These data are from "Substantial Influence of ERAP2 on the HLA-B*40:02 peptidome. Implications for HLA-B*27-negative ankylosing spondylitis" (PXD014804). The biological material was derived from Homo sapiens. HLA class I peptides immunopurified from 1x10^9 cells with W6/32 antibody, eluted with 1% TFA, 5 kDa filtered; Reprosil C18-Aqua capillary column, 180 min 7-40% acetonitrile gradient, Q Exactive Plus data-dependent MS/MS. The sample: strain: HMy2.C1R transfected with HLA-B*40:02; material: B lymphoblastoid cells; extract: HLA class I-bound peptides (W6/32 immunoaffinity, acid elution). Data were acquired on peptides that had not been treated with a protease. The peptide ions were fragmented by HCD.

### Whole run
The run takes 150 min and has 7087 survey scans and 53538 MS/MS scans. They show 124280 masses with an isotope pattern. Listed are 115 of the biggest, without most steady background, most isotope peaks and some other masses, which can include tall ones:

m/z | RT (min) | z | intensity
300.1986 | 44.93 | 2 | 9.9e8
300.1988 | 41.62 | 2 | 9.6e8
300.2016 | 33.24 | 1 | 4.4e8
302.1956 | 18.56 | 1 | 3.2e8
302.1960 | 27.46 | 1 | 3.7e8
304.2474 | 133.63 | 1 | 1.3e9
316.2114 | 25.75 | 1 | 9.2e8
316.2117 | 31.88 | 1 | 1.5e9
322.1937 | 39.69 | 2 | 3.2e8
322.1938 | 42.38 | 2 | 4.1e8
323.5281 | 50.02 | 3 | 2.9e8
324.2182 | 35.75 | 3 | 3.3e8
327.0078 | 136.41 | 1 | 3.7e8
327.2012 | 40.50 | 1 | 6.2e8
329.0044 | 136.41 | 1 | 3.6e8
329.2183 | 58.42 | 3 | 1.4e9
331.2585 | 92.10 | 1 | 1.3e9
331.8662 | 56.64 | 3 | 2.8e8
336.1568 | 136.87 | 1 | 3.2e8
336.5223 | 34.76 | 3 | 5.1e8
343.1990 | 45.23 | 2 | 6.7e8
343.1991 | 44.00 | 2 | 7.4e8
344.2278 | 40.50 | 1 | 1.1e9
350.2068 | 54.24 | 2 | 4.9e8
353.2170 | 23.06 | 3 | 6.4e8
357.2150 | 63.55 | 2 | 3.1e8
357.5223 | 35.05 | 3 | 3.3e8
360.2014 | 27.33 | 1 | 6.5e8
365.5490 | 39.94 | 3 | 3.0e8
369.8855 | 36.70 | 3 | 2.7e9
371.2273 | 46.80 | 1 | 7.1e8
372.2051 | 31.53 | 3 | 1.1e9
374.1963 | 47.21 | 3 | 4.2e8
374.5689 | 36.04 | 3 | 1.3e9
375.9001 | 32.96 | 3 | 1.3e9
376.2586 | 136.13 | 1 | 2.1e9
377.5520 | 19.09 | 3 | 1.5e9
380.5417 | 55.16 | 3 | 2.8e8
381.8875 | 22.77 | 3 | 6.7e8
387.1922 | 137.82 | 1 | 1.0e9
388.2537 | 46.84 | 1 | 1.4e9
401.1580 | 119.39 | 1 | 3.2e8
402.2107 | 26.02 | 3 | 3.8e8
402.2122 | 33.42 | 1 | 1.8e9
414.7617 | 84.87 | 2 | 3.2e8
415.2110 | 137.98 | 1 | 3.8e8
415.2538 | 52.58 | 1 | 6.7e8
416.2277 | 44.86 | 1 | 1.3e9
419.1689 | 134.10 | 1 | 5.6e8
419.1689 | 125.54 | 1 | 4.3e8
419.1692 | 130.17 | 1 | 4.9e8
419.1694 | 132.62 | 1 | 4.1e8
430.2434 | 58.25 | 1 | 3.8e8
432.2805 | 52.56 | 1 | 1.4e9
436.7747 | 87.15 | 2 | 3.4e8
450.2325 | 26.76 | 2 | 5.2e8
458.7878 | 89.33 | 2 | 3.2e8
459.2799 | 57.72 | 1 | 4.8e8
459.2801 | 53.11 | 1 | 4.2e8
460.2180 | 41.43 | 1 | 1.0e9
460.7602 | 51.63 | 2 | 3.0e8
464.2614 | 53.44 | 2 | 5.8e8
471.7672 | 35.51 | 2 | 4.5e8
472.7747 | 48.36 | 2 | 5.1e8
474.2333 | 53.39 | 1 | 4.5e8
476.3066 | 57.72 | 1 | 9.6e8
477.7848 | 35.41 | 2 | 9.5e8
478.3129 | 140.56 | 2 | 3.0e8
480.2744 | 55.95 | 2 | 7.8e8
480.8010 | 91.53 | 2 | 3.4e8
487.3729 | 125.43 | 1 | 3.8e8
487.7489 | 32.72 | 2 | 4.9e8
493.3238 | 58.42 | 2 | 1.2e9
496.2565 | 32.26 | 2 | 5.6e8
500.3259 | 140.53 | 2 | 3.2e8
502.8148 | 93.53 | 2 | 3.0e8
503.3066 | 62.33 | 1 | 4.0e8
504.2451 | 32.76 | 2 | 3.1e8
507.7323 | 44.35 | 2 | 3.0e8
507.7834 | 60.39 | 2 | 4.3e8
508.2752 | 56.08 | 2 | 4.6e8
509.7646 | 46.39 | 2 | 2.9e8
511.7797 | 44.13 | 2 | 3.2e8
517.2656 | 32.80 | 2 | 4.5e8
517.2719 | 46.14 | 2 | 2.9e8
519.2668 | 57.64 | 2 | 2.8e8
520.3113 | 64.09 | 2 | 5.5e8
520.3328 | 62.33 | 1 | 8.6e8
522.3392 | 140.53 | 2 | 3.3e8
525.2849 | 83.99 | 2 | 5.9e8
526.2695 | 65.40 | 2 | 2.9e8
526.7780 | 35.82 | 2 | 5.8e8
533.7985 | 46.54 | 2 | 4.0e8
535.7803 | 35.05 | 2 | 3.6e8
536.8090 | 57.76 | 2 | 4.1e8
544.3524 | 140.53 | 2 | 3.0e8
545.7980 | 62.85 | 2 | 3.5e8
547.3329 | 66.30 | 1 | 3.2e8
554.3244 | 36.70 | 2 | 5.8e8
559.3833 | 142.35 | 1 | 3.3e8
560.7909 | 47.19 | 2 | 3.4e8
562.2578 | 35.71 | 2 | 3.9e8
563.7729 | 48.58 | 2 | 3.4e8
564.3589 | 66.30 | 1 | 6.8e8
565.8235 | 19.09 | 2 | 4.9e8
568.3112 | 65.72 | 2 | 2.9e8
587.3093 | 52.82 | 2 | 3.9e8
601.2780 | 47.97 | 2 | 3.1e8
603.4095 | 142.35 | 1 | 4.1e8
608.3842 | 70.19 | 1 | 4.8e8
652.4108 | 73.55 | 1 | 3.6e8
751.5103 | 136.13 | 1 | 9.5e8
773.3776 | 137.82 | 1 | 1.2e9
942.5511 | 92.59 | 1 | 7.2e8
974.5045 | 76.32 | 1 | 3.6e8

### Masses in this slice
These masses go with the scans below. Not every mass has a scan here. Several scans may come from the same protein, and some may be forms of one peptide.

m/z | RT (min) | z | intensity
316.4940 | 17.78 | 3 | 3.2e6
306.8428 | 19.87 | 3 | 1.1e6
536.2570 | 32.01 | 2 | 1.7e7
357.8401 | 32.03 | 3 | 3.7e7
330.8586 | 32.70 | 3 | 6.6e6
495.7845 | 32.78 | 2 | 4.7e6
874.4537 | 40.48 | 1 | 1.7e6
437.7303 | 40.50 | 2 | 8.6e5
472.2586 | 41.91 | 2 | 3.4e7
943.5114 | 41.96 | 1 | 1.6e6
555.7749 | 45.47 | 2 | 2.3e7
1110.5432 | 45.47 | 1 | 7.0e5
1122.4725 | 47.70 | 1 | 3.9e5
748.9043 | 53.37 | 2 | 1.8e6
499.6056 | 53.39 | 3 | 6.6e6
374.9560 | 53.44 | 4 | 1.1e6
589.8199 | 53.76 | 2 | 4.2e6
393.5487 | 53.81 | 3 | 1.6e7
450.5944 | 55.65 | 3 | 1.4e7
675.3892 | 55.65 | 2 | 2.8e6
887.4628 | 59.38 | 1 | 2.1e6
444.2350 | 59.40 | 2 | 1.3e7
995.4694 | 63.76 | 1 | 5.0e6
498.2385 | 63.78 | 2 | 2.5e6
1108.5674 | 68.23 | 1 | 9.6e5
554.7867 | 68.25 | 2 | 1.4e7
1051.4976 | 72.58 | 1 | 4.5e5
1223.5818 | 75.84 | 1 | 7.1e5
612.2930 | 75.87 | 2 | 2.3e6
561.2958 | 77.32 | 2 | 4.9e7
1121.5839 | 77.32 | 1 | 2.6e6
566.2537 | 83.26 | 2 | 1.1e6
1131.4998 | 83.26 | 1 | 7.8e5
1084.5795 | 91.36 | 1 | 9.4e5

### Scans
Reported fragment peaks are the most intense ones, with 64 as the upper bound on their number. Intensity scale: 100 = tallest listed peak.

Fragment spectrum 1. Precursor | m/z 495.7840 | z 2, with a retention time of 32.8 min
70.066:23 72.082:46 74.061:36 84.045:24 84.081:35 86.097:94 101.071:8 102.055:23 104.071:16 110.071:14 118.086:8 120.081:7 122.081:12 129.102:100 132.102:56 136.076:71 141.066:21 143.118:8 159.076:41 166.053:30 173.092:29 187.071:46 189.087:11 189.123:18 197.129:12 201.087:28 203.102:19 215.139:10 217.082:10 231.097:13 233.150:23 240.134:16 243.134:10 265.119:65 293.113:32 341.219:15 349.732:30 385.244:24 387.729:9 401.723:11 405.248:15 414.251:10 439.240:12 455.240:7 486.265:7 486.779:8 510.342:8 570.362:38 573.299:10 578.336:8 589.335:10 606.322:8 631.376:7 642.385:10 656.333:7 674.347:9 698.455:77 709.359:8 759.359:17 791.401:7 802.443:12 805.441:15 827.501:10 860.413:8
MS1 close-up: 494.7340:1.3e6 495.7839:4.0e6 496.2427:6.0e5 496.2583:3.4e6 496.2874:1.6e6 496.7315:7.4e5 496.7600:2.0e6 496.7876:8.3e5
Leading candidate: YEKGKPVGL
Match confidence: 0.99
Other contenders: n/a
Matched peaks: 132.102 is y1; 189.123 is y2; 385.244 is y4; 570.362 is y6; 698.455 is y7; 349.732 is y7++; 827.501 is y8; 414.251 is y8++; 293.113 is b2; 606.322 is b5; 802.443 is b7; 401.723 is b7++; 341.219 is y7-NH3++; 405.248 is y8-H2O++; 265.119 is a2; 486.779 is precursor-H2O++; 197.129 is internal-PV; 70.066 is imm. P; 72.082 is imm. V; 84.045 is imm. E-H2O; 84.081 is imm. K-NH3; 86.097 is imm. L/I; 102.055 is imm. E; 136.076 is imm. Y
Probably mixed in: GESSGKNVTL, charge 2, m/z 496.26; its peaks: 187.071 is b2; 233.150 is y2; 631.376 is y6; 759.359 is b8; 805.441 is y8; 860.413 is b9

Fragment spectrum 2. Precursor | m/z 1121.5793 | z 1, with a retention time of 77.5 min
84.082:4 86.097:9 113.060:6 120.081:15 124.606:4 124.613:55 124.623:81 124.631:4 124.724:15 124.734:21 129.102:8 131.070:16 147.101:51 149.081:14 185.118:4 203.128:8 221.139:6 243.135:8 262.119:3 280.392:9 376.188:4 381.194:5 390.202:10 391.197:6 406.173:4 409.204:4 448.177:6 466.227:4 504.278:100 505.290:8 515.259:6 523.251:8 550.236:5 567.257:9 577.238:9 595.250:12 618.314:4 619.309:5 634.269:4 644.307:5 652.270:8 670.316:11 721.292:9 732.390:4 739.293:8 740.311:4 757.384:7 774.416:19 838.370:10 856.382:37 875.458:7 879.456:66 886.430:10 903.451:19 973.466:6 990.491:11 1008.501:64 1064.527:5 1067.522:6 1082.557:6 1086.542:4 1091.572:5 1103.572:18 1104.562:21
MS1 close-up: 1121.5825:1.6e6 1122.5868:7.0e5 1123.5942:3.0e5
Leading candidate: LEFLDRESI
Match confidence: 0.99
Other contenders: n/a
Matched peaks: 504.278 is y4; 619.309 is y5; 732.390 is y6; 879.456 is y7; 1008.501 is y8; 243.135 is b2; 390.202 is b3; 618.314 is b5; 774.416 is b6; 903.451 is b7; 990.491 is b8; 757.384 is b6-NH3; 886.430 is b7-NH3; 973.466 is b8-NH3; 875.458 is a7; 1103.572 is precursor-H2O; 1104.562 is precursor-NH3; 376.188 is internal-FLD; 86.097 is imm. L/I; 120.081 is imm. F

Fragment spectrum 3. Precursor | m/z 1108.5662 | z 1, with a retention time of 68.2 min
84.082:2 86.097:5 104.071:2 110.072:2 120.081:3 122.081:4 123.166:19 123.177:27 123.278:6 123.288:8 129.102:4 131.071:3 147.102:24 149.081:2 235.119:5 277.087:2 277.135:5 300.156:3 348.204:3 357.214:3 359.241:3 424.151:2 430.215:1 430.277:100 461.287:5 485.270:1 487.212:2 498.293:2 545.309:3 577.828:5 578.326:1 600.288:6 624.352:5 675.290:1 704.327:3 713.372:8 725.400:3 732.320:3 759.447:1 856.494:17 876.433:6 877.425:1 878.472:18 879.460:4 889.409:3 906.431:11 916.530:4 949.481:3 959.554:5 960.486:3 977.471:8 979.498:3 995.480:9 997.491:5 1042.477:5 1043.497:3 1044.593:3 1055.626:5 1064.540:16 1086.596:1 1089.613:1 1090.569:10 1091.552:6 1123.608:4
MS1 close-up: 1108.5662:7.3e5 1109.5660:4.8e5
Leading candidate: TEFSVDARAL
Match confidence: 0.99
Other contenders: n/a
Matched peaks: 359.241 is y3; 430.277 is y4; 545.309 is y5; 878.472 is y8; 906.431 is b8; 977.471 is b9; 732.320 is b7-H2O; 889.409 is b8-NH3; 949.481 is a9; 1091.552 is precursor-NH3; 86.097 is imm. L/I; 120.081 is imm. F

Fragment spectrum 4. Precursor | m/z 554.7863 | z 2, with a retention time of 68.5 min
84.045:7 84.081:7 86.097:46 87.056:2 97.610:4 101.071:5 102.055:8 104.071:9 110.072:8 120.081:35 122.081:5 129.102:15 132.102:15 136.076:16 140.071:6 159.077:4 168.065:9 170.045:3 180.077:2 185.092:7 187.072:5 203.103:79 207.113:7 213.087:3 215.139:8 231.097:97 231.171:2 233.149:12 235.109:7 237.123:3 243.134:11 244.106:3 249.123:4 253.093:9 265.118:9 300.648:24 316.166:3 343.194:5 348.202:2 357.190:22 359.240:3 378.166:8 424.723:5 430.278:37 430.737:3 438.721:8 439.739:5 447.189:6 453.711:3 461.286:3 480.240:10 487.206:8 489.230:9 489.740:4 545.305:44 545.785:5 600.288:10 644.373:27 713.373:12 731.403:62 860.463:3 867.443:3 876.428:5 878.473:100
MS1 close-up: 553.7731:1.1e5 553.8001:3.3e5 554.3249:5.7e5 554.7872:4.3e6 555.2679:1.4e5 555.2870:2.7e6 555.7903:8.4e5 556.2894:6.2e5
Same neutral mass as scan 3, in a different charge state and at about the same time. Shared peaks include that scan's y3, y4, y5 and y8.
Leading candidate: TEFSVDARAL
Match confidence: 0.99
Other contenders: n/a
Matched peaks: 132.102 is y1; 359.240 is y3; 430.278 is y4; 545.305 is y5; 644.373 is y6; 731.403 is y7; 878.473 is y8; 439.739 is y8++; 231.097 is b2; 378.166 is b3; 860.463 is y8-H2O; 430.737 is y8-H2O++; 213.087 is b2-H2O; 447.189 is b4-H2O; 203.103 is a2; 545.785 is precursor-H2O++; 159.077 is internal-DA-CO; 187.072 is internal-DA; 207.113 is internal-FS-CO; 235.109 is internal-FS; 84.045 is imm. E-H2O; 86.097 is imm. L/I; 102.055 is imm. E; 120.081 is imm. F

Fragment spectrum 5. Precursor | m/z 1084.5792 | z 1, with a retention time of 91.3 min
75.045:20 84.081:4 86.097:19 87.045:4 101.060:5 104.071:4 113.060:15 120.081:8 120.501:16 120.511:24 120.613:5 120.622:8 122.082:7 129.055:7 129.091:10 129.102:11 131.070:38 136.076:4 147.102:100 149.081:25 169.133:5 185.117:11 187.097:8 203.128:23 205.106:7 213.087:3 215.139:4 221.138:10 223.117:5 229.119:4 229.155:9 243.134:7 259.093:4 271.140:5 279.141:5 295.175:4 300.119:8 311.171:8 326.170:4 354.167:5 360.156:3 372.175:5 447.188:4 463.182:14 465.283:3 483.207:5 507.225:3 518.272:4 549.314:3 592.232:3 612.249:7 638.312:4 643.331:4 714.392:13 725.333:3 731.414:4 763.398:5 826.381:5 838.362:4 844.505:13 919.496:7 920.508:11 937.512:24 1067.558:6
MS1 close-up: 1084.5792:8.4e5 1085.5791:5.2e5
Leading candidate: (pyro)-QEIPVNVRF
Match confidence: 0.90
Other contenders: n/a
Matched peaks: 731.414 is y6; 844.505 is y7; 354.167 is b3; 763.398 is b7; 919.496 is b8; 518.272 is y4-NH3; 714.392 is y6-NH3; 213.087 is a2; 326.170 is a3; 1067.558 is precursor-NH3; 86.097 is imm. L/I; 120.081 is imm. F

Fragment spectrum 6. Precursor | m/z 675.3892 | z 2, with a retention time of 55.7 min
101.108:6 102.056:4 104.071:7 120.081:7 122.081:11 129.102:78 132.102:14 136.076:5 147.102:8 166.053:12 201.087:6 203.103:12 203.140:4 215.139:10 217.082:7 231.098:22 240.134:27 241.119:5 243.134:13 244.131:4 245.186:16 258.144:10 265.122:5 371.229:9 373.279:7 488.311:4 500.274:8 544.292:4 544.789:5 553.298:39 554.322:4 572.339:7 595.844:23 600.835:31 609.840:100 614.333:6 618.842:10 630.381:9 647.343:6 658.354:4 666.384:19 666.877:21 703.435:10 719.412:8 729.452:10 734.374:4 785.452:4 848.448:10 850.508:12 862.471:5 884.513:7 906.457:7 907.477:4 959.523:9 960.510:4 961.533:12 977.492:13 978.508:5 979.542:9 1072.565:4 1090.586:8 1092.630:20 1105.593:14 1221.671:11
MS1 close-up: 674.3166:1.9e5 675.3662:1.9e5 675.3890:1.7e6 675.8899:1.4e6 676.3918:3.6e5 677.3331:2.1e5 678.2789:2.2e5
Leading candidate: KELEFSKDKIL
Match confidence: 0.99
Other contenders: n/a
Matched peaks: 132.102 is y1; 245.186 is y2; 373.279 is y3; 488.311 is y4; 703.435 is y6; 850.508 is y7; 979.542 is y8; 1092.630 is y9; 1221.671 is y10; 258.144 is b2; 371.229 is b3; 500.274 is b4; 647.343 is b5; 734.374 is b6; 862.471 is b7; 977.492 is b8; 1105.593 is b9; 553.298 is b9++; 609.840 is b10++; 961.533 is y8-H2O; 240.134 is b2-H2O; 241.119 is b2-NH3; 544.292 is b9-H2O++; 544.789 is b9-NH3++; 600.835 is b10-H2O++; 101.108 is a1; 666.384 is precursor-H2O++; 666.877 is precursor-NH3++; 215.139 is internal-EL-CO; 243.134 is internal-EL; 244.131 is internal-KD; 102.056 is imm. E; 120.081 is imm. F

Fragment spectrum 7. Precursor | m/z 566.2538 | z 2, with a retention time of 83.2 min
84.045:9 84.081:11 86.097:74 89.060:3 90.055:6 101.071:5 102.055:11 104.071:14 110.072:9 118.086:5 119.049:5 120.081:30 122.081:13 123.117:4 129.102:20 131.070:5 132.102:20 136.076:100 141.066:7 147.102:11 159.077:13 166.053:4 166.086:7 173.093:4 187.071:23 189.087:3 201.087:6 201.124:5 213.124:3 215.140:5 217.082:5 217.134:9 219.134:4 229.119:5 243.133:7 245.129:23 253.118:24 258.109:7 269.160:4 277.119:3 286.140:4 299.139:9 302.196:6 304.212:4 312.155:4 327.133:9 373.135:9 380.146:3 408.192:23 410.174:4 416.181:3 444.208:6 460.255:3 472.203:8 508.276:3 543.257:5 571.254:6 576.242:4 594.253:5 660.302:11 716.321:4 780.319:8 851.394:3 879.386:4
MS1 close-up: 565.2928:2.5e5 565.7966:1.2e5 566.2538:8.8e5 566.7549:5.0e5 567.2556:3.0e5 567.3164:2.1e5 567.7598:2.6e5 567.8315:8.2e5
Leading candidate: GEADVPFYYA
Match confidence: 0.99
Other contenders: n/a
Matched peaks: 90.055 is y1; 253.118 is y2; 416.181 is y3; 660.302 is y5; 187.071 is b2; 258.109 is b3; 373.135 is b4; 472.203 is b5; 716.321 is b7; 879.386 is b8; 159.077 is a2; 444.208 is a5; 851.394 is a8; 286.140 is internal-ADV; 312.155 is internal-DVP; 408.192 is internal-PFY; 571.254 is internal-PFYY; 84.045 is imm. E-H2O; 102.055 is imm. E; 120.081 is imm. F; 136.076 is imm. Y

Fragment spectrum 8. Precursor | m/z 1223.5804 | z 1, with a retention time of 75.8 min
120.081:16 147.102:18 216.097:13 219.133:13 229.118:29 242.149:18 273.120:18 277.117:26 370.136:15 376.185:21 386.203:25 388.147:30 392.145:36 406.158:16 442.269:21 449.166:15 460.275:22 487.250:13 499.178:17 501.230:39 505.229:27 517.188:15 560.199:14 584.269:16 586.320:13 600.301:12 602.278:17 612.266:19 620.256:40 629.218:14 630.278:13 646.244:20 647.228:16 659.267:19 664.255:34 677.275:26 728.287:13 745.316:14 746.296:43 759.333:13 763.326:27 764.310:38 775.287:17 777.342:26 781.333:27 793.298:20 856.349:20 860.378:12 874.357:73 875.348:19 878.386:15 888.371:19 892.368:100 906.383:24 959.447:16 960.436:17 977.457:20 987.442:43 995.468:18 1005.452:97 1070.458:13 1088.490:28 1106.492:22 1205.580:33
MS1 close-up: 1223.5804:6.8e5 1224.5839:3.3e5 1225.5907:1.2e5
Leading candidate: VEFEDGSQLTV
Match confidence: 0.99
Other contenders: n/a
Matched peaks: 219.133 is y2; 460.275 is y4; 995.468 is y9; 229.118 is b2; 376.185 is b3; 505.229 is b4; 620.256 is b5; 677.275 is b6; 764.310 is b7; 892.368 is b8; 1005.452 is b9; 1106.492 is b10; 442.269 is y4-H2O; 586.320 is y6-H2O; 977.457 is y9-H2O; 659.267 is b6-H2O; 746.296 is b7-H2O; 874.357 is b8-H2O; 875.348 is b8-NH3; 987.442 is b9-H2O; 1088.490 is b10-H2O; 216.097 is internal-SQ; 242.149 is internal-QL; 273.120 is internal-GSQ; 277.117 is internal-EF; 386.203 is internal-GSQL; 388.147 is internal-DGSQ; 392.145 is internal-FED; 406.158 is internal-EFE; 449.166 is internal-FEDG; 120.081 is imm. F

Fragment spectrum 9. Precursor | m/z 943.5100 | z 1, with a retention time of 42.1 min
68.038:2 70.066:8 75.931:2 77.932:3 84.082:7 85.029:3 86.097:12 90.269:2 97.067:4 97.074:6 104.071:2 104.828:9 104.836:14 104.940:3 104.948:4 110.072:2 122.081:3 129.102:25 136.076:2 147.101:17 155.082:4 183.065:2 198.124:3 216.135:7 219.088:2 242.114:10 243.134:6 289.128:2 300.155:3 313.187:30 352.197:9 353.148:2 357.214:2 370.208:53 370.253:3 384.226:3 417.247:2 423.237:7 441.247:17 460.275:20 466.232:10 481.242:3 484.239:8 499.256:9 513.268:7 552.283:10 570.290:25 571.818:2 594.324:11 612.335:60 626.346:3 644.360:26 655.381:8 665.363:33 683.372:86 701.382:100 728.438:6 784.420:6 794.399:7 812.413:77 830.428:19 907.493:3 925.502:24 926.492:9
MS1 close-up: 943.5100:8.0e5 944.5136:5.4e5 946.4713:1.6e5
Leading candidate: IEGPSKAEI
Match confidence: 0.99
Other contenders: n/a
Matched peaks: 460.275 is y4; 644.360 is y6; 701.382 is y7; 830.428 is y8; 243.134 is b2; 300.155 is b3; 484.239 is b5; 612.335 is b6; 683.372 is b7; 812.413 is b8; 626.346 is y6-H2O; 466.232 is b5-H2O; 594.324 is b6-H2O; 665.363 is b7-H2O; 794.399 is b8-H2O; 655.381 is a7; 784.420 is a8; 925.502 is precursor-H2O; 155.082 is internal-GP; 198.124 is internal-SK-H2O; 216.135 is internal-SK; 242.114 is internal-GPS; 313.187 is internal-PSK; 370.208 is internal-GPSK; 384.226 is internal-PSKA; 513.268 is internal-PSKAE; 70.066 is imm. P; 84.082 is imm. K-NH3; 86.097 is imm. L/I

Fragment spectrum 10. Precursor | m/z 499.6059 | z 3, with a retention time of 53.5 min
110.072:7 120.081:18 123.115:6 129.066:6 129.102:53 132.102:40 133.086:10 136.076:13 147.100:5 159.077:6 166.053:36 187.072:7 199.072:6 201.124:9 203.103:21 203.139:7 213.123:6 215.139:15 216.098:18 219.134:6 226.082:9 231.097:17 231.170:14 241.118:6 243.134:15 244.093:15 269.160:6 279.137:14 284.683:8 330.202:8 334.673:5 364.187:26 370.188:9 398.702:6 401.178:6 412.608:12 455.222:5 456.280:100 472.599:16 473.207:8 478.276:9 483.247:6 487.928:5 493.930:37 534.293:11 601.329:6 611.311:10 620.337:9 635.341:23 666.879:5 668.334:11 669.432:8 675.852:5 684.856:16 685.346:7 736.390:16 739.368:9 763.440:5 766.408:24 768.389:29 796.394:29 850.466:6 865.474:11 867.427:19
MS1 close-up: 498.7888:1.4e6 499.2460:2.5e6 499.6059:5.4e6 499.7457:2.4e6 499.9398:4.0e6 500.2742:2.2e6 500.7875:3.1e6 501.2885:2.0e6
Relative to scan 6, this peptide measures about 147.03 Da heavier. Moved by the same mass: scan 6's y1 to 279.137 (y2 here), y4 to 635.341 (y5 here), y6 to 850.466 (y7 here).
Leading candidate: KELEFSKDKILM(ox)
Match confidence: 0.99
Other contenders: n/a
Matched peaks: 166.053 is y1; 279.137 is y2; 635.341 is y5; 763.440 is y6; 850.466 is y7; 620.337 is y10++; 684.856 is y11++; 215.139 is y2-CH4SO; 675.852 is y11-H2O++; 241.118 is b2-NH3; 483.247 is b4-NH3; 601.329 is b10-NH3++; 478.276 is precursor-CH4SO+++; 493.930 is precursor-NH3+++; 120.081 is imm. F
Probably mixed in: REDPIGAGAL, charge 2, m/z 499.77; its peaks: 132.102 is y1; 203.139 is y2; 401.178 is b3; 611.311 is b5; 668.334 is b6; 739.368 is b7; 796.394 is b8; 867.427 is b9

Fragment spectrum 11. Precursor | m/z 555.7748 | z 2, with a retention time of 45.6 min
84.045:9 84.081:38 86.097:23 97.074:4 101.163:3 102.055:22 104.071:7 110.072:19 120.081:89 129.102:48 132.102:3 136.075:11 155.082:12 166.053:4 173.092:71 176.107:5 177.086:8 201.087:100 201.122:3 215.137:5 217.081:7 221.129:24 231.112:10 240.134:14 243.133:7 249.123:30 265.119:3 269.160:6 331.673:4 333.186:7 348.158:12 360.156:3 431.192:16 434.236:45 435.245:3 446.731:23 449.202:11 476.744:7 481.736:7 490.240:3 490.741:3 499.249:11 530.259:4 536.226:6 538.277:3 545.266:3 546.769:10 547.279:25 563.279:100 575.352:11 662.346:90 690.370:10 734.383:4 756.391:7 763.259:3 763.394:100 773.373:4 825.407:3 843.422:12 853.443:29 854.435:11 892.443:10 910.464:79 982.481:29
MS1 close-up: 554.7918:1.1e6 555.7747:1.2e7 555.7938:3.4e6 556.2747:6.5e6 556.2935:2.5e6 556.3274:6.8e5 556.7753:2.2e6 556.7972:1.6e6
Leading candidate: AEFTVETRSA
Match confidence: 0.99
Other contenders: n/a
Matched peaks: 177.086 is y2; 333.186 is y3; 434.236 is y4; 563.279 is y5; 662.346 is y6; 331.673 is y6++; 763.394 is y7; 910.464 is y8; 201.087 is b2; 348.158 is b3; 449.202 is b4; 545.266 is y5-H2O; 892.443 is y8-H2O; 446.731 is y8-H2O++; 431.192 is b4-H2O; 530.259 is b5-H2O; 173.092 is a2; 546.769 is precursor-H2O++; 201.122 is internal-TV; 221.129 is internal-FT-CO; 231.112 is internal-FT-H2O; 249.123 is internal-FT; 84.045 is imm. E-H2O; 102.055 is imm. E; 120.081 is imm. F

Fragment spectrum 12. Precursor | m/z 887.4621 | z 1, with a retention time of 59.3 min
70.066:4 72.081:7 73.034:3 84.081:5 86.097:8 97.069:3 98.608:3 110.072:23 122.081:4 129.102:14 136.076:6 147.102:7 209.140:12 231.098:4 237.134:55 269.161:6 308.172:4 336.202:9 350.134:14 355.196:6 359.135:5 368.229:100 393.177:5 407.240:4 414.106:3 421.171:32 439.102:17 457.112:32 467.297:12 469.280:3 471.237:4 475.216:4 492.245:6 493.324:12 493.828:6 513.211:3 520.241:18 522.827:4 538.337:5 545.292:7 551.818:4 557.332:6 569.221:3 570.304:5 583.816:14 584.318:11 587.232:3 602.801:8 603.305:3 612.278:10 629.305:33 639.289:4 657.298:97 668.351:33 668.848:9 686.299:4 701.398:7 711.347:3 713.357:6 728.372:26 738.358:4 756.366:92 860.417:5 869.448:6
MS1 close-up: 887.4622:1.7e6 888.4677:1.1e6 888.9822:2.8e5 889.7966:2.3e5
Leading candidate: GEYAVHVL
Match confidence: 0.70
Other contenders: GEYAVHVI - 0.30
Mass alone cannot separate the I and L versions.
Matched peaks, assuming the first: 368.229 is y3; 467.297 is y4; 538.337 is y5; 701.398 is y6; 350.134 is b3; 421.171 is b4; 520.241 is b5; 657.298 is b6; 756.366 is b7; 639.289 is b6-H2O; 738.358 is b7-H2O; 393.177 is a4; 492.245 is a5; 629.305 is a6; 728.372 is a7; 869.448 is precursor-H2O; 209.140 is internal-VH-CO; 237.134 is internal-VH; 308.172 is internal-AVH; 336.202 is internal-VHV; 407.240 is internal-AVHV; 471.237 is internal-YAVH; 72.081 is imm. V; 86.097 is imm. L/I; 110.072 is imm. H; 136.076 is imm. Y

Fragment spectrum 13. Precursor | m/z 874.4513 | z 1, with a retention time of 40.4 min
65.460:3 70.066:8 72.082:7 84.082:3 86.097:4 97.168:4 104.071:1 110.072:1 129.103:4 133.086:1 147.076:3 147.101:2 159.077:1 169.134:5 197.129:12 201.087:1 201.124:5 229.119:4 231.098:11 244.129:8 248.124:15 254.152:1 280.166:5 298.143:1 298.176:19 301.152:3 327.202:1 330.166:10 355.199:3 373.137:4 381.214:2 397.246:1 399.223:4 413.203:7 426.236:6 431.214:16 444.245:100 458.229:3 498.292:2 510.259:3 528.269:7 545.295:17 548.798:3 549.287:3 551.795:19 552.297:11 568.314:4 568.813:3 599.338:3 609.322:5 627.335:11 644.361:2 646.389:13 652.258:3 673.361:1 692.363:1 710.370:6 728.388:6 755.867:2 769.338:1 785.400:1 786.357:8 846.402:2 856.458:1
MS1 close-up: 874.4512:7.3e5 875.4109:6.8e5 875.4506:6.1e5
Leading candidate: TEVTPVTGA
Match confidence: 0.99
Other contenders: n/a
Matched peaks: 147.076 is y2; 248.124 is y3; 444.245 is y5; 545.295 is y6; 644.361 is y7; 231.098 is b2; 330.166 is b3; 431.214 is b4; 528.269 is b5; 627.335 is b6; 728.388 is b7; 785.400 is b8; 426.236 is y5-H2O; 413.203 is b4-H2O; 510.259 is b5-H2O; 609.322 is b6-H2O; 710.370 is b7-H2O; 599.338 is a6; 159.077 is internal-TG; 169.134 is internal-PV-CO; 197.129 is internal-PV; 201.124 is internal-VT; 229.119 is internal-EV; 280.166 is internal-VTP-H2O; 298.176 is internal-VTP; 355.199 is internal-PVTG; 397.246 is internal-VTPV; 399.223 is internal-TPVT; 70.066 is imm. P; 72.082 is imm. V

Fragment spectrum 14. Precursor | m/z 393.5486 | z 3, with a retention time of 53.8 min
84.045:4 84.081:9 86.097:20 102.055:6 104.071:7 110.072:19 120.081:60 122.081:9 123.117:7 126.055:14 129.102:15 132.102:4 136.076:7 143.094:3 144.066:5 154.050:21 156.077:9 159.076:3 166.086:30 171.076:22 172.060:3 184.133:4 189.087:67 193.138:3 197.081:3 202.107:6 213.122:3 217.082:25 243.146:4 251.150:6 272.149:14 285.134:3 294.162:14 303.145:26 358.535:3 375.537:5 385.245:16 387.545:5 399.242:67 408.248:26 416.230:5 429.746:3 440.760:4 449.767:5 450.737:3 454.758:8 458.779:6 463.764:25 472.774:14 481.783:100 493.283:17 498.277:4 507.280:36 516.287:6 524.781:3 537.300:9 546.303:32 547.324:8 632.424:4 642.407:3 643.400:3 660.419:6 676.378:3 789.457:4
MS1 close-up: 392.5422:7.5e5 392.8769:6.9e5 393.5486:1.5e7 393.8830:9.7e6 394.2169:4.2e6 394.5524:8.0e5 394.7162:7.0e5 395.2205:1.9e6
Leading candidate: SEYRVKIHF
Match confidence: 0.99
Other contenders: n/a
Matched peaks: 166.086 is y1; 303.145 is y2; 416.230 is y3; 481.783 is y7++; 546.303 is y8++; 217.082 is b2; 507.280 is b8++; 285.134 is y2-H2O; 537.300 is y8-H2O++; 429.746 is b7-H2O++; 498.277 is b8-H2O++; 189.087 is a2; 387.545 is precursor-H2O+++; 251.150 is internal-IH; 84.045 is imm. E-H2O; 84.081 is imm. K-NH3; 86.097 is imm. L/I; 102.055 is imm. E; 110.072 is imm. H; 120.081 is imm. F; 136.076 is imm. Y

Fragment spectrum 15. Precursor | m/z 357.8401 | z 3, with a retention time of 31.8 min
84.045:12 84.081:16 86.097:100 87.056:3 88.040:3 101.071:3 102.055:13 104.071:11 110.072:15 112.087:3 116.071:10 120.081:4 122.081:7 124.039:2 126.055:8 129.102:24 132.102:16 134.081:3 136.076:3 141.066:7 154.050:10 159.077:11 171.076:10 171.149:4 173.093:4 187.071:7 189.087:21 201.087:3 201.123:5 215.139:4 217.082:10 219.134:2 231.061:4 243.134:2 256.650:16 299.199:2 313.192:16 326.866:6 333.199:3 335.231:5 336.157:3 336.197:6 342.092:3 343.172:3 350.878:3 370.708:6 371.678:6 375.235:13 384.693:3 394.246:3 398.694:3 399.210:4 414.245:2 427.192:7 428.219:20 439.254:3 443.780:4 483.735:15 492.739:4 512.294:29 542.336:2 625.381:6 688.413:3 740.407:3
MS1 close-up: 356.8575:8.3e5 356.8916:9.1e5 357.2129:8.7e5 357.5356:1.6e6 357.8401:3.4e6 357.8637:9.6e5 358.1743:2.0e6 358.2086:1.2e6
Leading candidate: SEDDIHRSI
Match confidence: 0.99
Other contenders: n/a
Matched peaks: 132.102 is y1; 219.134 is y2; 375.235 is y3; 512.294 is y4; 256.650 is y4++; 625.381 is y5; 313.192 is y5++; 740.407 is y6; 370.708 is y6++; 428.219 is y7++; 492.739 is y8++; 217.082 is b2; 427.192 is b7++; 201.123 is y2-H2O; 483.735 is y8-H2O++; 189.087 is a2; 231.061 is internal-DD; 84.045 is imm. E-H2O; 86.097 is imm. L/I; 88.040 is imm. D; 102.055 is imm. E; 110.072 is imm. H; 112.087 is imm. R-NH3

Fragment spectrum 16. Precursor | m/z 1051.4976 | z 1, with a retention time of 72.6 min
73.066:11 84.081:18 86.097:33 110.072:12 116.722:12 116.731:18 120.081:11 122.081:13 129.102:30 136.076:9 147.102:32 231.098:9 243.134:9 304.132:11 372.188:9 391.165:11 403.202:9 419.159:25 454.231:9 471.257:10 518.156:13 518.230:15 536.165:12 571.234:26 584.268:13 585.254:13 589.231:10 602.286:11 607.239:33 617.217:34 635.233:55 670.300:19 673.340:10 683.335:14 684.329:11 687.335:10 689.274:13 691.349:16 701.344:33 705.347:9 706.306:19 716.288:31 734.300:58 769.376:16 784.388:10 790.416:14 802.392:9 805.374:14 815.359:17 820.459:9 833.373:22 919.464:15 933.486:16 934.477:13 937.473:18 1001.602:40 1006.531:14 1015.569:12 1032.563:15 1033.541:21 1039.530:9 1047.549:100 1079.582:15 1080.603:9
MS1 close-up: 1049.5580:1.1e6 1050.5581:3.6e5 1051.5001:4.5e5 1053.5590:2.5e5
Leading candidate: SEDM(ox)GVVVSL
Match confidence: 0.90
Other contenders: n/a
Matched peaks: 536.165 is b5; 635.233 is b6; 734.300 is b7; 833.373 is b8; 518.156 is b5-H2O; 571.234 is b6-CH4SO; 617.217 is b6-H2O; 670.300 is b7-CH4SO; 716.288 is b7-H2O; 769.376 is b8-CH4SO; 815.359 is b8-H2O; 607.239 is a6; 706.306 is a7; 805.374 is a8; 304.132 is internal-M(ox)GV; 403.202 is internal-M(ox)GVV; 419.159 is internal-DM(ox)GV; 86.097 is imm. L/I

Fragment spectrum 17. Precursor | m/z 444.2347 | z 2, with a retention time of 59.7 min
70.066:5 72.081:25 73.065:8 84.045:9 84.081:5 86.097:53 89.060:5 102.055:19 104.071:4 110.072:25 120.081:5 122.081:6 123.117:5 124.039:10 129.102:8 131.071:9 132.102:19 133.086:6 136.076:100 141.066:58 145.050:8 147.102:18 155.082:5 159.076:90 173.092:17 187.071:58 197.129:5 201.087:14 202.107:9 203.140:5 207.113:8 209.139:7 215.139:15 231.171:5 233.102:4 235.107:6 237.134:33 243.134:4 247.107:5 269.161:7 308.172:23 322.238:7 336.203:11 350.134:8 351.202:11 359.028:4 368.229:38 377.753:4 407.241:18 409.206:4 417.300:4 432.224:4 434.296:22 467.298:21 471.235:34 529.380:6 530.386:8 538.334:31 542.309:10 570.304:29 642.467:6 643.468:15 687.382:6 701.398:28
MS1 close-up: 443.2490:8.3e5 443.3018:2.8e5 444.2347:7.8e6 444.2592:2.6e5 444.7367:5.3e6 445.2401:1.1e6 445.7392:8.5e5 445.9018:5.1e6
Leading candidate: GEYAVHVL
Match confidence: 0.70
Other contenders: GEYAVHVI - 0.30
Mass alone cannot separate the I and L versions.
Matched peaks, assuming the first: 132.102 is y1; 231.171 is y2; 368.229 is y3; 467.298 is y4; 538.334 is y5; 701.398 is y6; 351.202 is y6++; 187.071 is b2; 350.134 is b3; 159.076 is a2; 207.113 is internal-YA-CO; 209.139 is internal-VH-CO; 235.107 is internal-YA; 237.134 is internal-VH; 308.172 is internal-AVH; 336.203 is internal-VHV; 407.241 is internal-AVHV; 471.235 is internal-YAVH; 72.081 is imm. V; 84.045 is imm. E-H2O; 86.097 is imm. L/I; 102.055 is imm. E; 110.072 is imm. H; 136.076 is imm. Y

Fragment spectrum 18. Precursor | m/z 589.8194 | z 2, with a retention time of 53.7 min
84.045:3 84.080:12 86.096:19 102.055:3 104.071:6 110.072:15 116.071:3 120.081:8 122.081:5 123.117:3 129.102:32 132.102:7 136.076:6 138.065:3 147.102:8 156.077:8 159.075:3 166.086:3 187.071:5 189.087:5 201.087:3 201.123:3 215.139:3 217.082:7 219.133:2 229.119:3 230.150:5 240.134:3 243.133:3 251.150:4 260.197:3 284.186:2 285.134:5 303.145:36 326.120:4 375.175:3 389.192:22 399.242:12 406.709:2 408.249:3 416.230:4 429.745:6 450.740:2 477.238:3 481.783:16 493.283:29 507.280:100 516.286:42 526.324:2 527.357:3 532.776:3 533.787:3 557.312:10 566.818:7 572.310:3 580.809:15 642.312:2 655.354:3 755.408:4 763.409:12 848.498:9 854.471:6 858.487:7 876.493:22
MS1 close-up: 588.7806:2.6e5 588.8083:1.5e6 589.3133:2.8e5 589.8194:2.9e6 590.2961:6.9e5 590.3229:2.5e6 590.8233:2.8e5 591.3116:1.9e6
The same neutral mass as scan 14, at another charge and at about the same time. Shared peaks include that scan's b2, b8++, y1, y2, y3 and y7++.
Leading candidate: SEYRVKIHF
Match confidence: 0.99
Other contenders: n/a
Matched peaks: 166.086 is y1; 303.145 is y2; 416.230 is y3; 481.783 is y7++; 217.082 is b2; 763.409 is b6; 876.493 is b7; 507.280 is b8++; 285.134 is y2-H2O; 858.487 is b7-H2O; 429.745 is b7-H2O++; 189.087 is a2; 848.498 is a7; 580.809 is precursor-H2O++; 251.150 is internal-IH; 84.045 is imm. E-H2O; 84.080 is imm. K-NH3; 86.096 is imm. L/I; 102.055 is imm. E; 110.072 is imm. H; 120.081 is imm. F; 136.076 is imm. Y

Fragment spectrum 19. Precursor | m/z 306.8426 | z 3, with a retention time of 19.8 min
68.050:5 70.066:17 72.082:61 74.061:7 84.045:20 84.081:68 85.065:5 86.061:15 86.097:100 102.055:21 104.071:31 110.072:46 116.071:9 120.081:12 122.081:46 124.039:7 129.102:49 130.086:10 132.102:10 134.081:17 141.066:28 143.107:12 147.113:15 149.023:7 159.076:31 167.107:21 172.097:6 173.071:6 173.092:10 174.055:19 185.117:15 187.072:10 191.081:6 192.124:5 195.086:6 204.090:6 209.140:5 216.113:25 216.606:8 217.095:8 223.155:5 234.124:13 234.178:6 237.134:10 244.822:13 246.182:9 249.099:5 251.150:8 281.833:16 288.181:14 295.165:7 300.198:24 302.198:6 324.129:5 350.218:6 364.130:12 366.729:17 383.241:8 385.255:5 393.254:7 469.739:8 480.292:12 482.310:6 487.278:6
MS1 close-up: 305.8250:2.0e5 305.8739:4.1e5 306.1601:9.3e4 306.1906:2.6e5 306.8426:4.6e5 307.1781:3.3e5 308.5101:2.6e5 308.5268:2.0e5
Leading candidate: GEHLVHVK
Match confidence: 0.99
Other contenders: n/a
Matched peaks: 147.113 is y1; 74.061 is y1++; 246.182 is y2; 383.241 is y3; 192.124 is y3++; 482.310 is y4; 366.729 is y6++; 244.822 is y6+++; 187.072 is b2; 324.129 is b3; 129.102 is y1-H2O; 130.086 is y1-NH3; 159.076 is a2; 350.218 is internal-HLV; 487.278 is internal-HLVH; 72.082 is imm. V; 84.045 is imm. E-H2O; 84.081 is imm. K-NH3; 86.097 is imm. L/I; 102.055 is imm. E; 110.072 is imm. H

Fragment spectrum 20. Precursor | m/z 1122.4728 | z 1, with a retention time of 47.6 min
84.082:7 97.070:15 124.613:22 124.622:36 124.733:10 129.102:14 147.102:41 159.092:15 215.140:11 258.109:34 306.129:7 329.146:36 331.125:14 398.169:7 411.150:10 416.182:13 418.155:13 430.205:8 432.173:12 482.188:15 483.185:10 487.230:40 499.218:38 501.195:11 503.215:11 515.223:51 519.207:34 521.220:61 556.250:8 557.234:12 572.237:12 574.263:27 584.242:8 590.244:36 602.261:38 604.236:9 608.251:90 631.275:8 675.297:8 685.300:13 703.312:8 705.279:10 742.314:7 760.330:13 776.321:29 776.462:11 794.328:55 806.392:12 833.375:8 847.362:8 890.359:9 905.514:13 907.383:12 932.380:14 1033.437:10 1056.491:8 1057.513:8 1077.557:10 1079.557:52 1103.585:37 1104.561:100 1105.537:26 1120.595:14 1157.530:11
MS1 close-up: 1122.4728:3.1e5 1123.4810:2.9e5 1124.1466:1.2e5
Leading candidate: GEAAWSTGGDTA
Match confidence: 0.99
Other contenders: n/a
Matched peaks: 306.129 is y3; 521.220 is y6; 608.251 is y7; 794.328 is y8; 258.109 is b3; 329.146 is b4; 515.223 is b5; 602.261 is b6; 703.312 is b7; 760.330 is b8; 932.380 is b10; 1033.437 is b11; 503.215 is y6-H2O; 590.244 is y7-H2O; 776.321 is y8-H2O; 847.362 is y9-H2O; 584.242 is b6-H2O; 685.300 is b7-H2O; 742.314 is b8-H2O; 487.230 is a5; 574.263 is a6; 331.125 is internal-TGGD; 159.092 is imm. W

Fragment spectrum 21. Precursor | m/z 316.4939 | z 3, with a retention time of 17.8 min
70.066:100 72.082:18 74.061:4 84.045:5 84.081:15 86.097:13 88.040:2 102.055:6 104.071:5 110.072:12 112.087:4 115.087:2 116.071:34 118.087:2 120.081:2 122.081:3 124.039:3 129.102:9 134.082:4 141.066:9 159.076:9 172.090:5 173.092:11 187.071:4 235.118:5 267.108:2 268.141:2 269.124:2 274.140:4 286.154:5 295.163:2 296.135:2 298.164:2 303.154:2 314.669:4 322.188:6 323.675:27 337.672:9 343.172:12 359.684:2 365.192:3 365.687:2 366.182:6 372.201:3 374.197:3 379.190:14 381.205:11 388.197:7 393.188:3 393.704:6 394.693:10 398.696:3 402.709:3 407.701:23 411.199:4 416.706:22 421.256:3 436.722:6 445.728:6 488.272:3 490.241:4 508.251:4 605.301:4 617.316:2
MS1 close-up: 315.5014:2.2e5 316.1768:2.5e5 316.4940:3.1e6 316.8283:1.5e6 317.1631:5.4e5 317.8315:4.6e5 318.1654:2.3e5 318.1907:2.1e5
Leading candidate: GERPPHTGP
Match confidence: 0.99
Other contenders: n/a
Matched peaks: 116.071 is y1; 173.092 is y2; 274.140 is y3; 411.199 is y4; 508.251 is y5; 605.301 is y6; 303.154 is y6++; 381.205 is y7++; 445.728 is y8++; 187.071 is b2; 343.172 is b3; 172.090 is b3++; 337.672 is b6++; 388.197 is b7++; 416.706 is b8++; 393.188 is y4-H2O; 490.241 is y5-H2O; 372.201 is y7-H2O++; 436.722 is y8-H2O++; 379.190 is b7-H2O++; 407.701 is b8-H2O++; 159.076 is a2; 235.118 is internal-PH; 296.135 is internal-HTG; 488.272 is internal-RPPH; 70.066 is imm. P; 74.061 is imm. T; 84.045 is imm. E-H2O; 102.055 is imm. E; 110.072 is imm. H; 112.087 is imm. R-NH3

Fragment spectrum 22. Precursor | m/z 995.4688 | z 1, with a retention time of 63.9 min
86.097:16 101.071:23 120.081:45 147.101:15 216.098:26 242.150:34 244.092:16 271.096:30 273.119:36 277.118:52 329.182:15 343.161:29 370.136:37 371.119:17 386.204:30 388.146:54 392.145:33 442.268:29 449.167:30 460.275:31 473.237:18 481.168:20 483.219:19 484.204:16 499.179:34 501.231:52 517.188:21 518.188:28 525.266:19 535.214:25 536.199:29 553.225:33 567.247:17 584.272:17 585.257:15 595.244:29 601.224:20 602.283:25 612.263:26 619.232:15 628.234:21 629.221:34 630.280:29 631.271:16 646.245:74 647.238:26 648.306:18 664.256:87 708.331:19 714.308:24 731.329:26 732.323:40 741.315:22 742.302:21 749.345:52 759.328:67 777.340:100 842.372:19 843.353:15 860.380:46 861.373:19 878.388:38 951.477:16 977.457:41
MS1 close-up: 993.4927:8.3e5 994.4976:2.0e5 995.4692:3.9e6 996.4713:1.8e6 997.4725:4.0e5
Compared with scan 8, the neutral mass is about 228.11 Da lighter. Recurring here: that scan's y4. Moved by the same mass: scan 8's b4 to 277.118 (b2 here), b5 to 392.145 (b3 here), b6 to 449.167 (b4 here), b7 to 536.199 (b5 here), b8 to 664.256 (b6 here).
Leading candidate: FEDGSQLTV
Match confidence: 0.99
Other contenders: n/a
Matched peaks: 460.275 is y4; 277.118 is b2; 392.145 is b3; 449.167 is b4; 536.199 is b5; 664.256 is b6; 777.340 is b7; 878.388 is b8; 442.268 is y4-H2O; 518.188 is b5-H2O; 646.245 is b6-H2O; 759.328 is b7-H2O; 860.380 is b8-H2O; 749.345 is a7; 977.457 is precursor-H2O; 216.098 is internal-SQ; 242.150 is internal-QL; 273.119 is internal-GSQ; 329.182 is internal-SQL; 386.204 is internal-GSQL; 388.146 is internal-DGSQ; 86.097 is imm. L/I; 101.071 is imm. Q; 120.081 is imm. F

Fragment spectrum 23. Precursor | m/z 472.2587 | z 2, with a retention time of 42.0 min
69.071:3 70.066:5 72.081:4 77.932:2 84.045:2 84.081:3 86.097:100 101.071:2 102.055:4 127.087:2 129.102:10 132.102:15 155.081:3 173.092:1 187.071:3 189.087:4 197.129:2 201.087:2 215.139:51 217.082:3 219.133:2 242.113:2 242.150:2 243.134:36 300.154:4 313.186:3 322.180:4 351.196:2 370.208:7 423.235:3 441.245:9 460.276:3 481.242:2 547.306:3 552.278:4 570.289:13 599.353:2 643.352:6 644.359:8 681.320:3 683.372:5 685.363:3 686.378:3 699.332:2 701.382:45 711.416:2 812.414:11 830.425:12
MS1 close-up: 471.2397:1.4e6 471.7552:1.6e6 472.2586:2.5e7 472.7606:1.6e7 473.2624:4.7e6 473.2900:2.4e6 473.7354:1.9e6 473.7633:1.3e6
The same neutral mass as scan 9, in a different charge state and at about the same time. Shared peaks include scan 9's b2, b3, b7, b8, y4, y6, y7 and y8.
Leading candidate: IEGPSKAEI
Match confidence: 0.99
Other contenders: n/a
Matched peaks: 132.102 is y1; 460.276 is y4; 547.306 is y5; 644.359 is y6; 701.382 is y7; 351.196 is y7++; 830.425 is y8; 243.134 is b2; 300.154 is b3; 683.372 is b7; 812.414 is b8; 215.139 is a2; 127.087 is internal-GP-CO; 155.081 is internal-GP; 173.092 is internal-AE-CO; 187.071 is internal-EG; 201.087 is internal-AE; 242.113 is internal-GPS; 313.186 is internal-PSK; 370.208 is internal-GPSK; 70.066 is imm. P; 84.045 is imm. E-H2O; 84.081 is imm. K-NH3; 86.097 is imm. L/I; 102.055 is imm. E

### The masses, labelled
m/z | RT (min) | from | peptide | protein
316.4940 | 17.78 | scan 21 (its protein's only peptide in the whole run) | GERPPHTGP | PVRIG (rests on one peptide)
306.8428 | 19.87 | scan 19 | GEHLVHVK | FLNA
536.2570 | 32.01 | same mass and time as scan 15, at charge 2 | SEDDIHRSI | YTHDF2 (or a close relative)
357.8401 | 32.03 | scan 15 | SEDDIHRSI | YTHDF2 (or a close relative)
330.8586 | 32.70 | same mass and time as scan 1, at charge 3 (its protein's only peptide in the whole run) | YEKGKPVGL | SUGP1 (rests on one peptide)
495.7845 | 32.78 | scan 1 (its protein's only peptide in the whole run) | YEKGKPVGL | SUGP1 (rests on one peptide)
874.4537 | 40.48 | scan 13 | TEVTPVTGA | ADAR
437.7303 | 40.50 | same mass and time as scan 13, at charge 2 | TEVTPVTGA | ADAR
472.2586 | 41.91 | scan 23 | IEGPSKAEI | FLNA (or a close relative)
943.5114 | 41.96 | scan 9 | IEGPSKAEI | FLNA (or a close relative)
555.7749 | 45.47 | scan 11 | AEFTVETRSA | FLNA
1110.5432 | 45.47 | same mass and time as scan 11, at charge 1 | AEFTVETRSA | FLNA
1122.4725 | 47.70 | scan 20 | GEAAWSTGGDTA | YTHDF2
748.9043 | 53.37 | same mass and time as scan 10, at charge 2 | KELEFSKDKILM(ox) | YME1L1
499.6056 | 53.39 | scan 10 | KELEFSKDKILM(ox) | YME1L1
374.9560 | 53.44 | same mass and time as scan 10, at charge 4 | KELEFSKDKILM(ox) | YME1L1
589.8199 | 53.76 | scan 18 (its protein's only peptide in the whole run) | SEYRVKIHF | ARHGDIB (rests on one peptide)
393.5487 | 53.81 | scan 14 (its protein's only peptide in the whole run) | SEYRVKIHF | ARHGDIB (rests on one peptide)
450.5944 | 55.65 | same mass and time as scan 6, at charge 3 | KELEFSKDKIL | YME1L1
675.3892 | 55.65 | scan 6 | KELEFSKDKIL | YME1L1
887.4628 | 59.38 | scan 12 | GEYAVHVL (I or L uncertain) | FLNA (or a close relative)
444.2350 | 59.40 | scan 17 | GEYAVHVL (I or L uncertain) | FLNA (or a close relative)
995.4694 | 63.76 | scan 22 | FEDGSQLTV | KDM4B
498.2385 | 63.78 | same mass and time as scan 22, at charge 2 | FEDGSQLTV | KDM4B
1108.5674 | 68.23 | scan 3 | TEFSVDARAL | FLNA
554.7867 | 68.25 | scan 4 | TEFSVDARAL | FLNA
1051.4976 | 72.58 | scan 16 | SEDM(ox)GVVVSL | ADAR
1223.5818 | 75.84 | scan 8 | VEFEDGSQLTV | KDM4B
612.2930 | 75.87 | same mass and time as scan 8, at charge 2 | VEFEDGSQLTV | KDM4B
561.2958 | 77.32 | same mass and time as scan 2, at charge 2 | LEFLDRESI | FLNA (or a close relative)
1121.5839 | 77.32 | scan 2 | LEFLDRESI | FLNA (or a close relative)
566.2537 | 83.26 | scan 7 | GEADVPFYYA | YME1L1
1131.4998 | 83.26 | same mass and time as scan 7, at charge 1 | GEADVPFYYA | YME1L1
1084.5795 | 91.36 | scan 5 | (pyro)-QEIPVNVRF | CNDP2

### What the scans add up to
- Scans 2, 3, 4, 9, 11, 12, 17, 19 and 23: 6 peptides of Filamin-A (FLNA, P21333). These scans cover residues 111-119, 302-311, 641-648, 1276-1285, 1902-1910 and 2017-2024 of its 2647 residues. 3 of the peptides could also come from a close relative.
- Scans 6, 7 and 10: 3 peptides of ATP-dependent zinc metalloprotease YME1L1 (YME1L1, Q96TA2). These scans cover residues 394-403 and 568-579 of its 773 residues.
- Scans 8 and 22: 2 peptides of Lysine-specific demethylase 4B (KDM4B, O94953). These scans cover residues 1008-1018 of its 1096 residues.
- Scans 13 and 16: 2 peptides of Double-stranded RNA-specific adenosine deaminase (ADAR, P55265). These scans cover residues 805-813 and 878-887 of its 1226 residues.
- Scans 15 and 20: 2 peptides of YTH domain-containing family protein 2 (YTHDF2, Q9Y5A9). These scans cover residues 71-82 and 419-427 of its 579 residues. 1 of the peptides could also come from a close relative.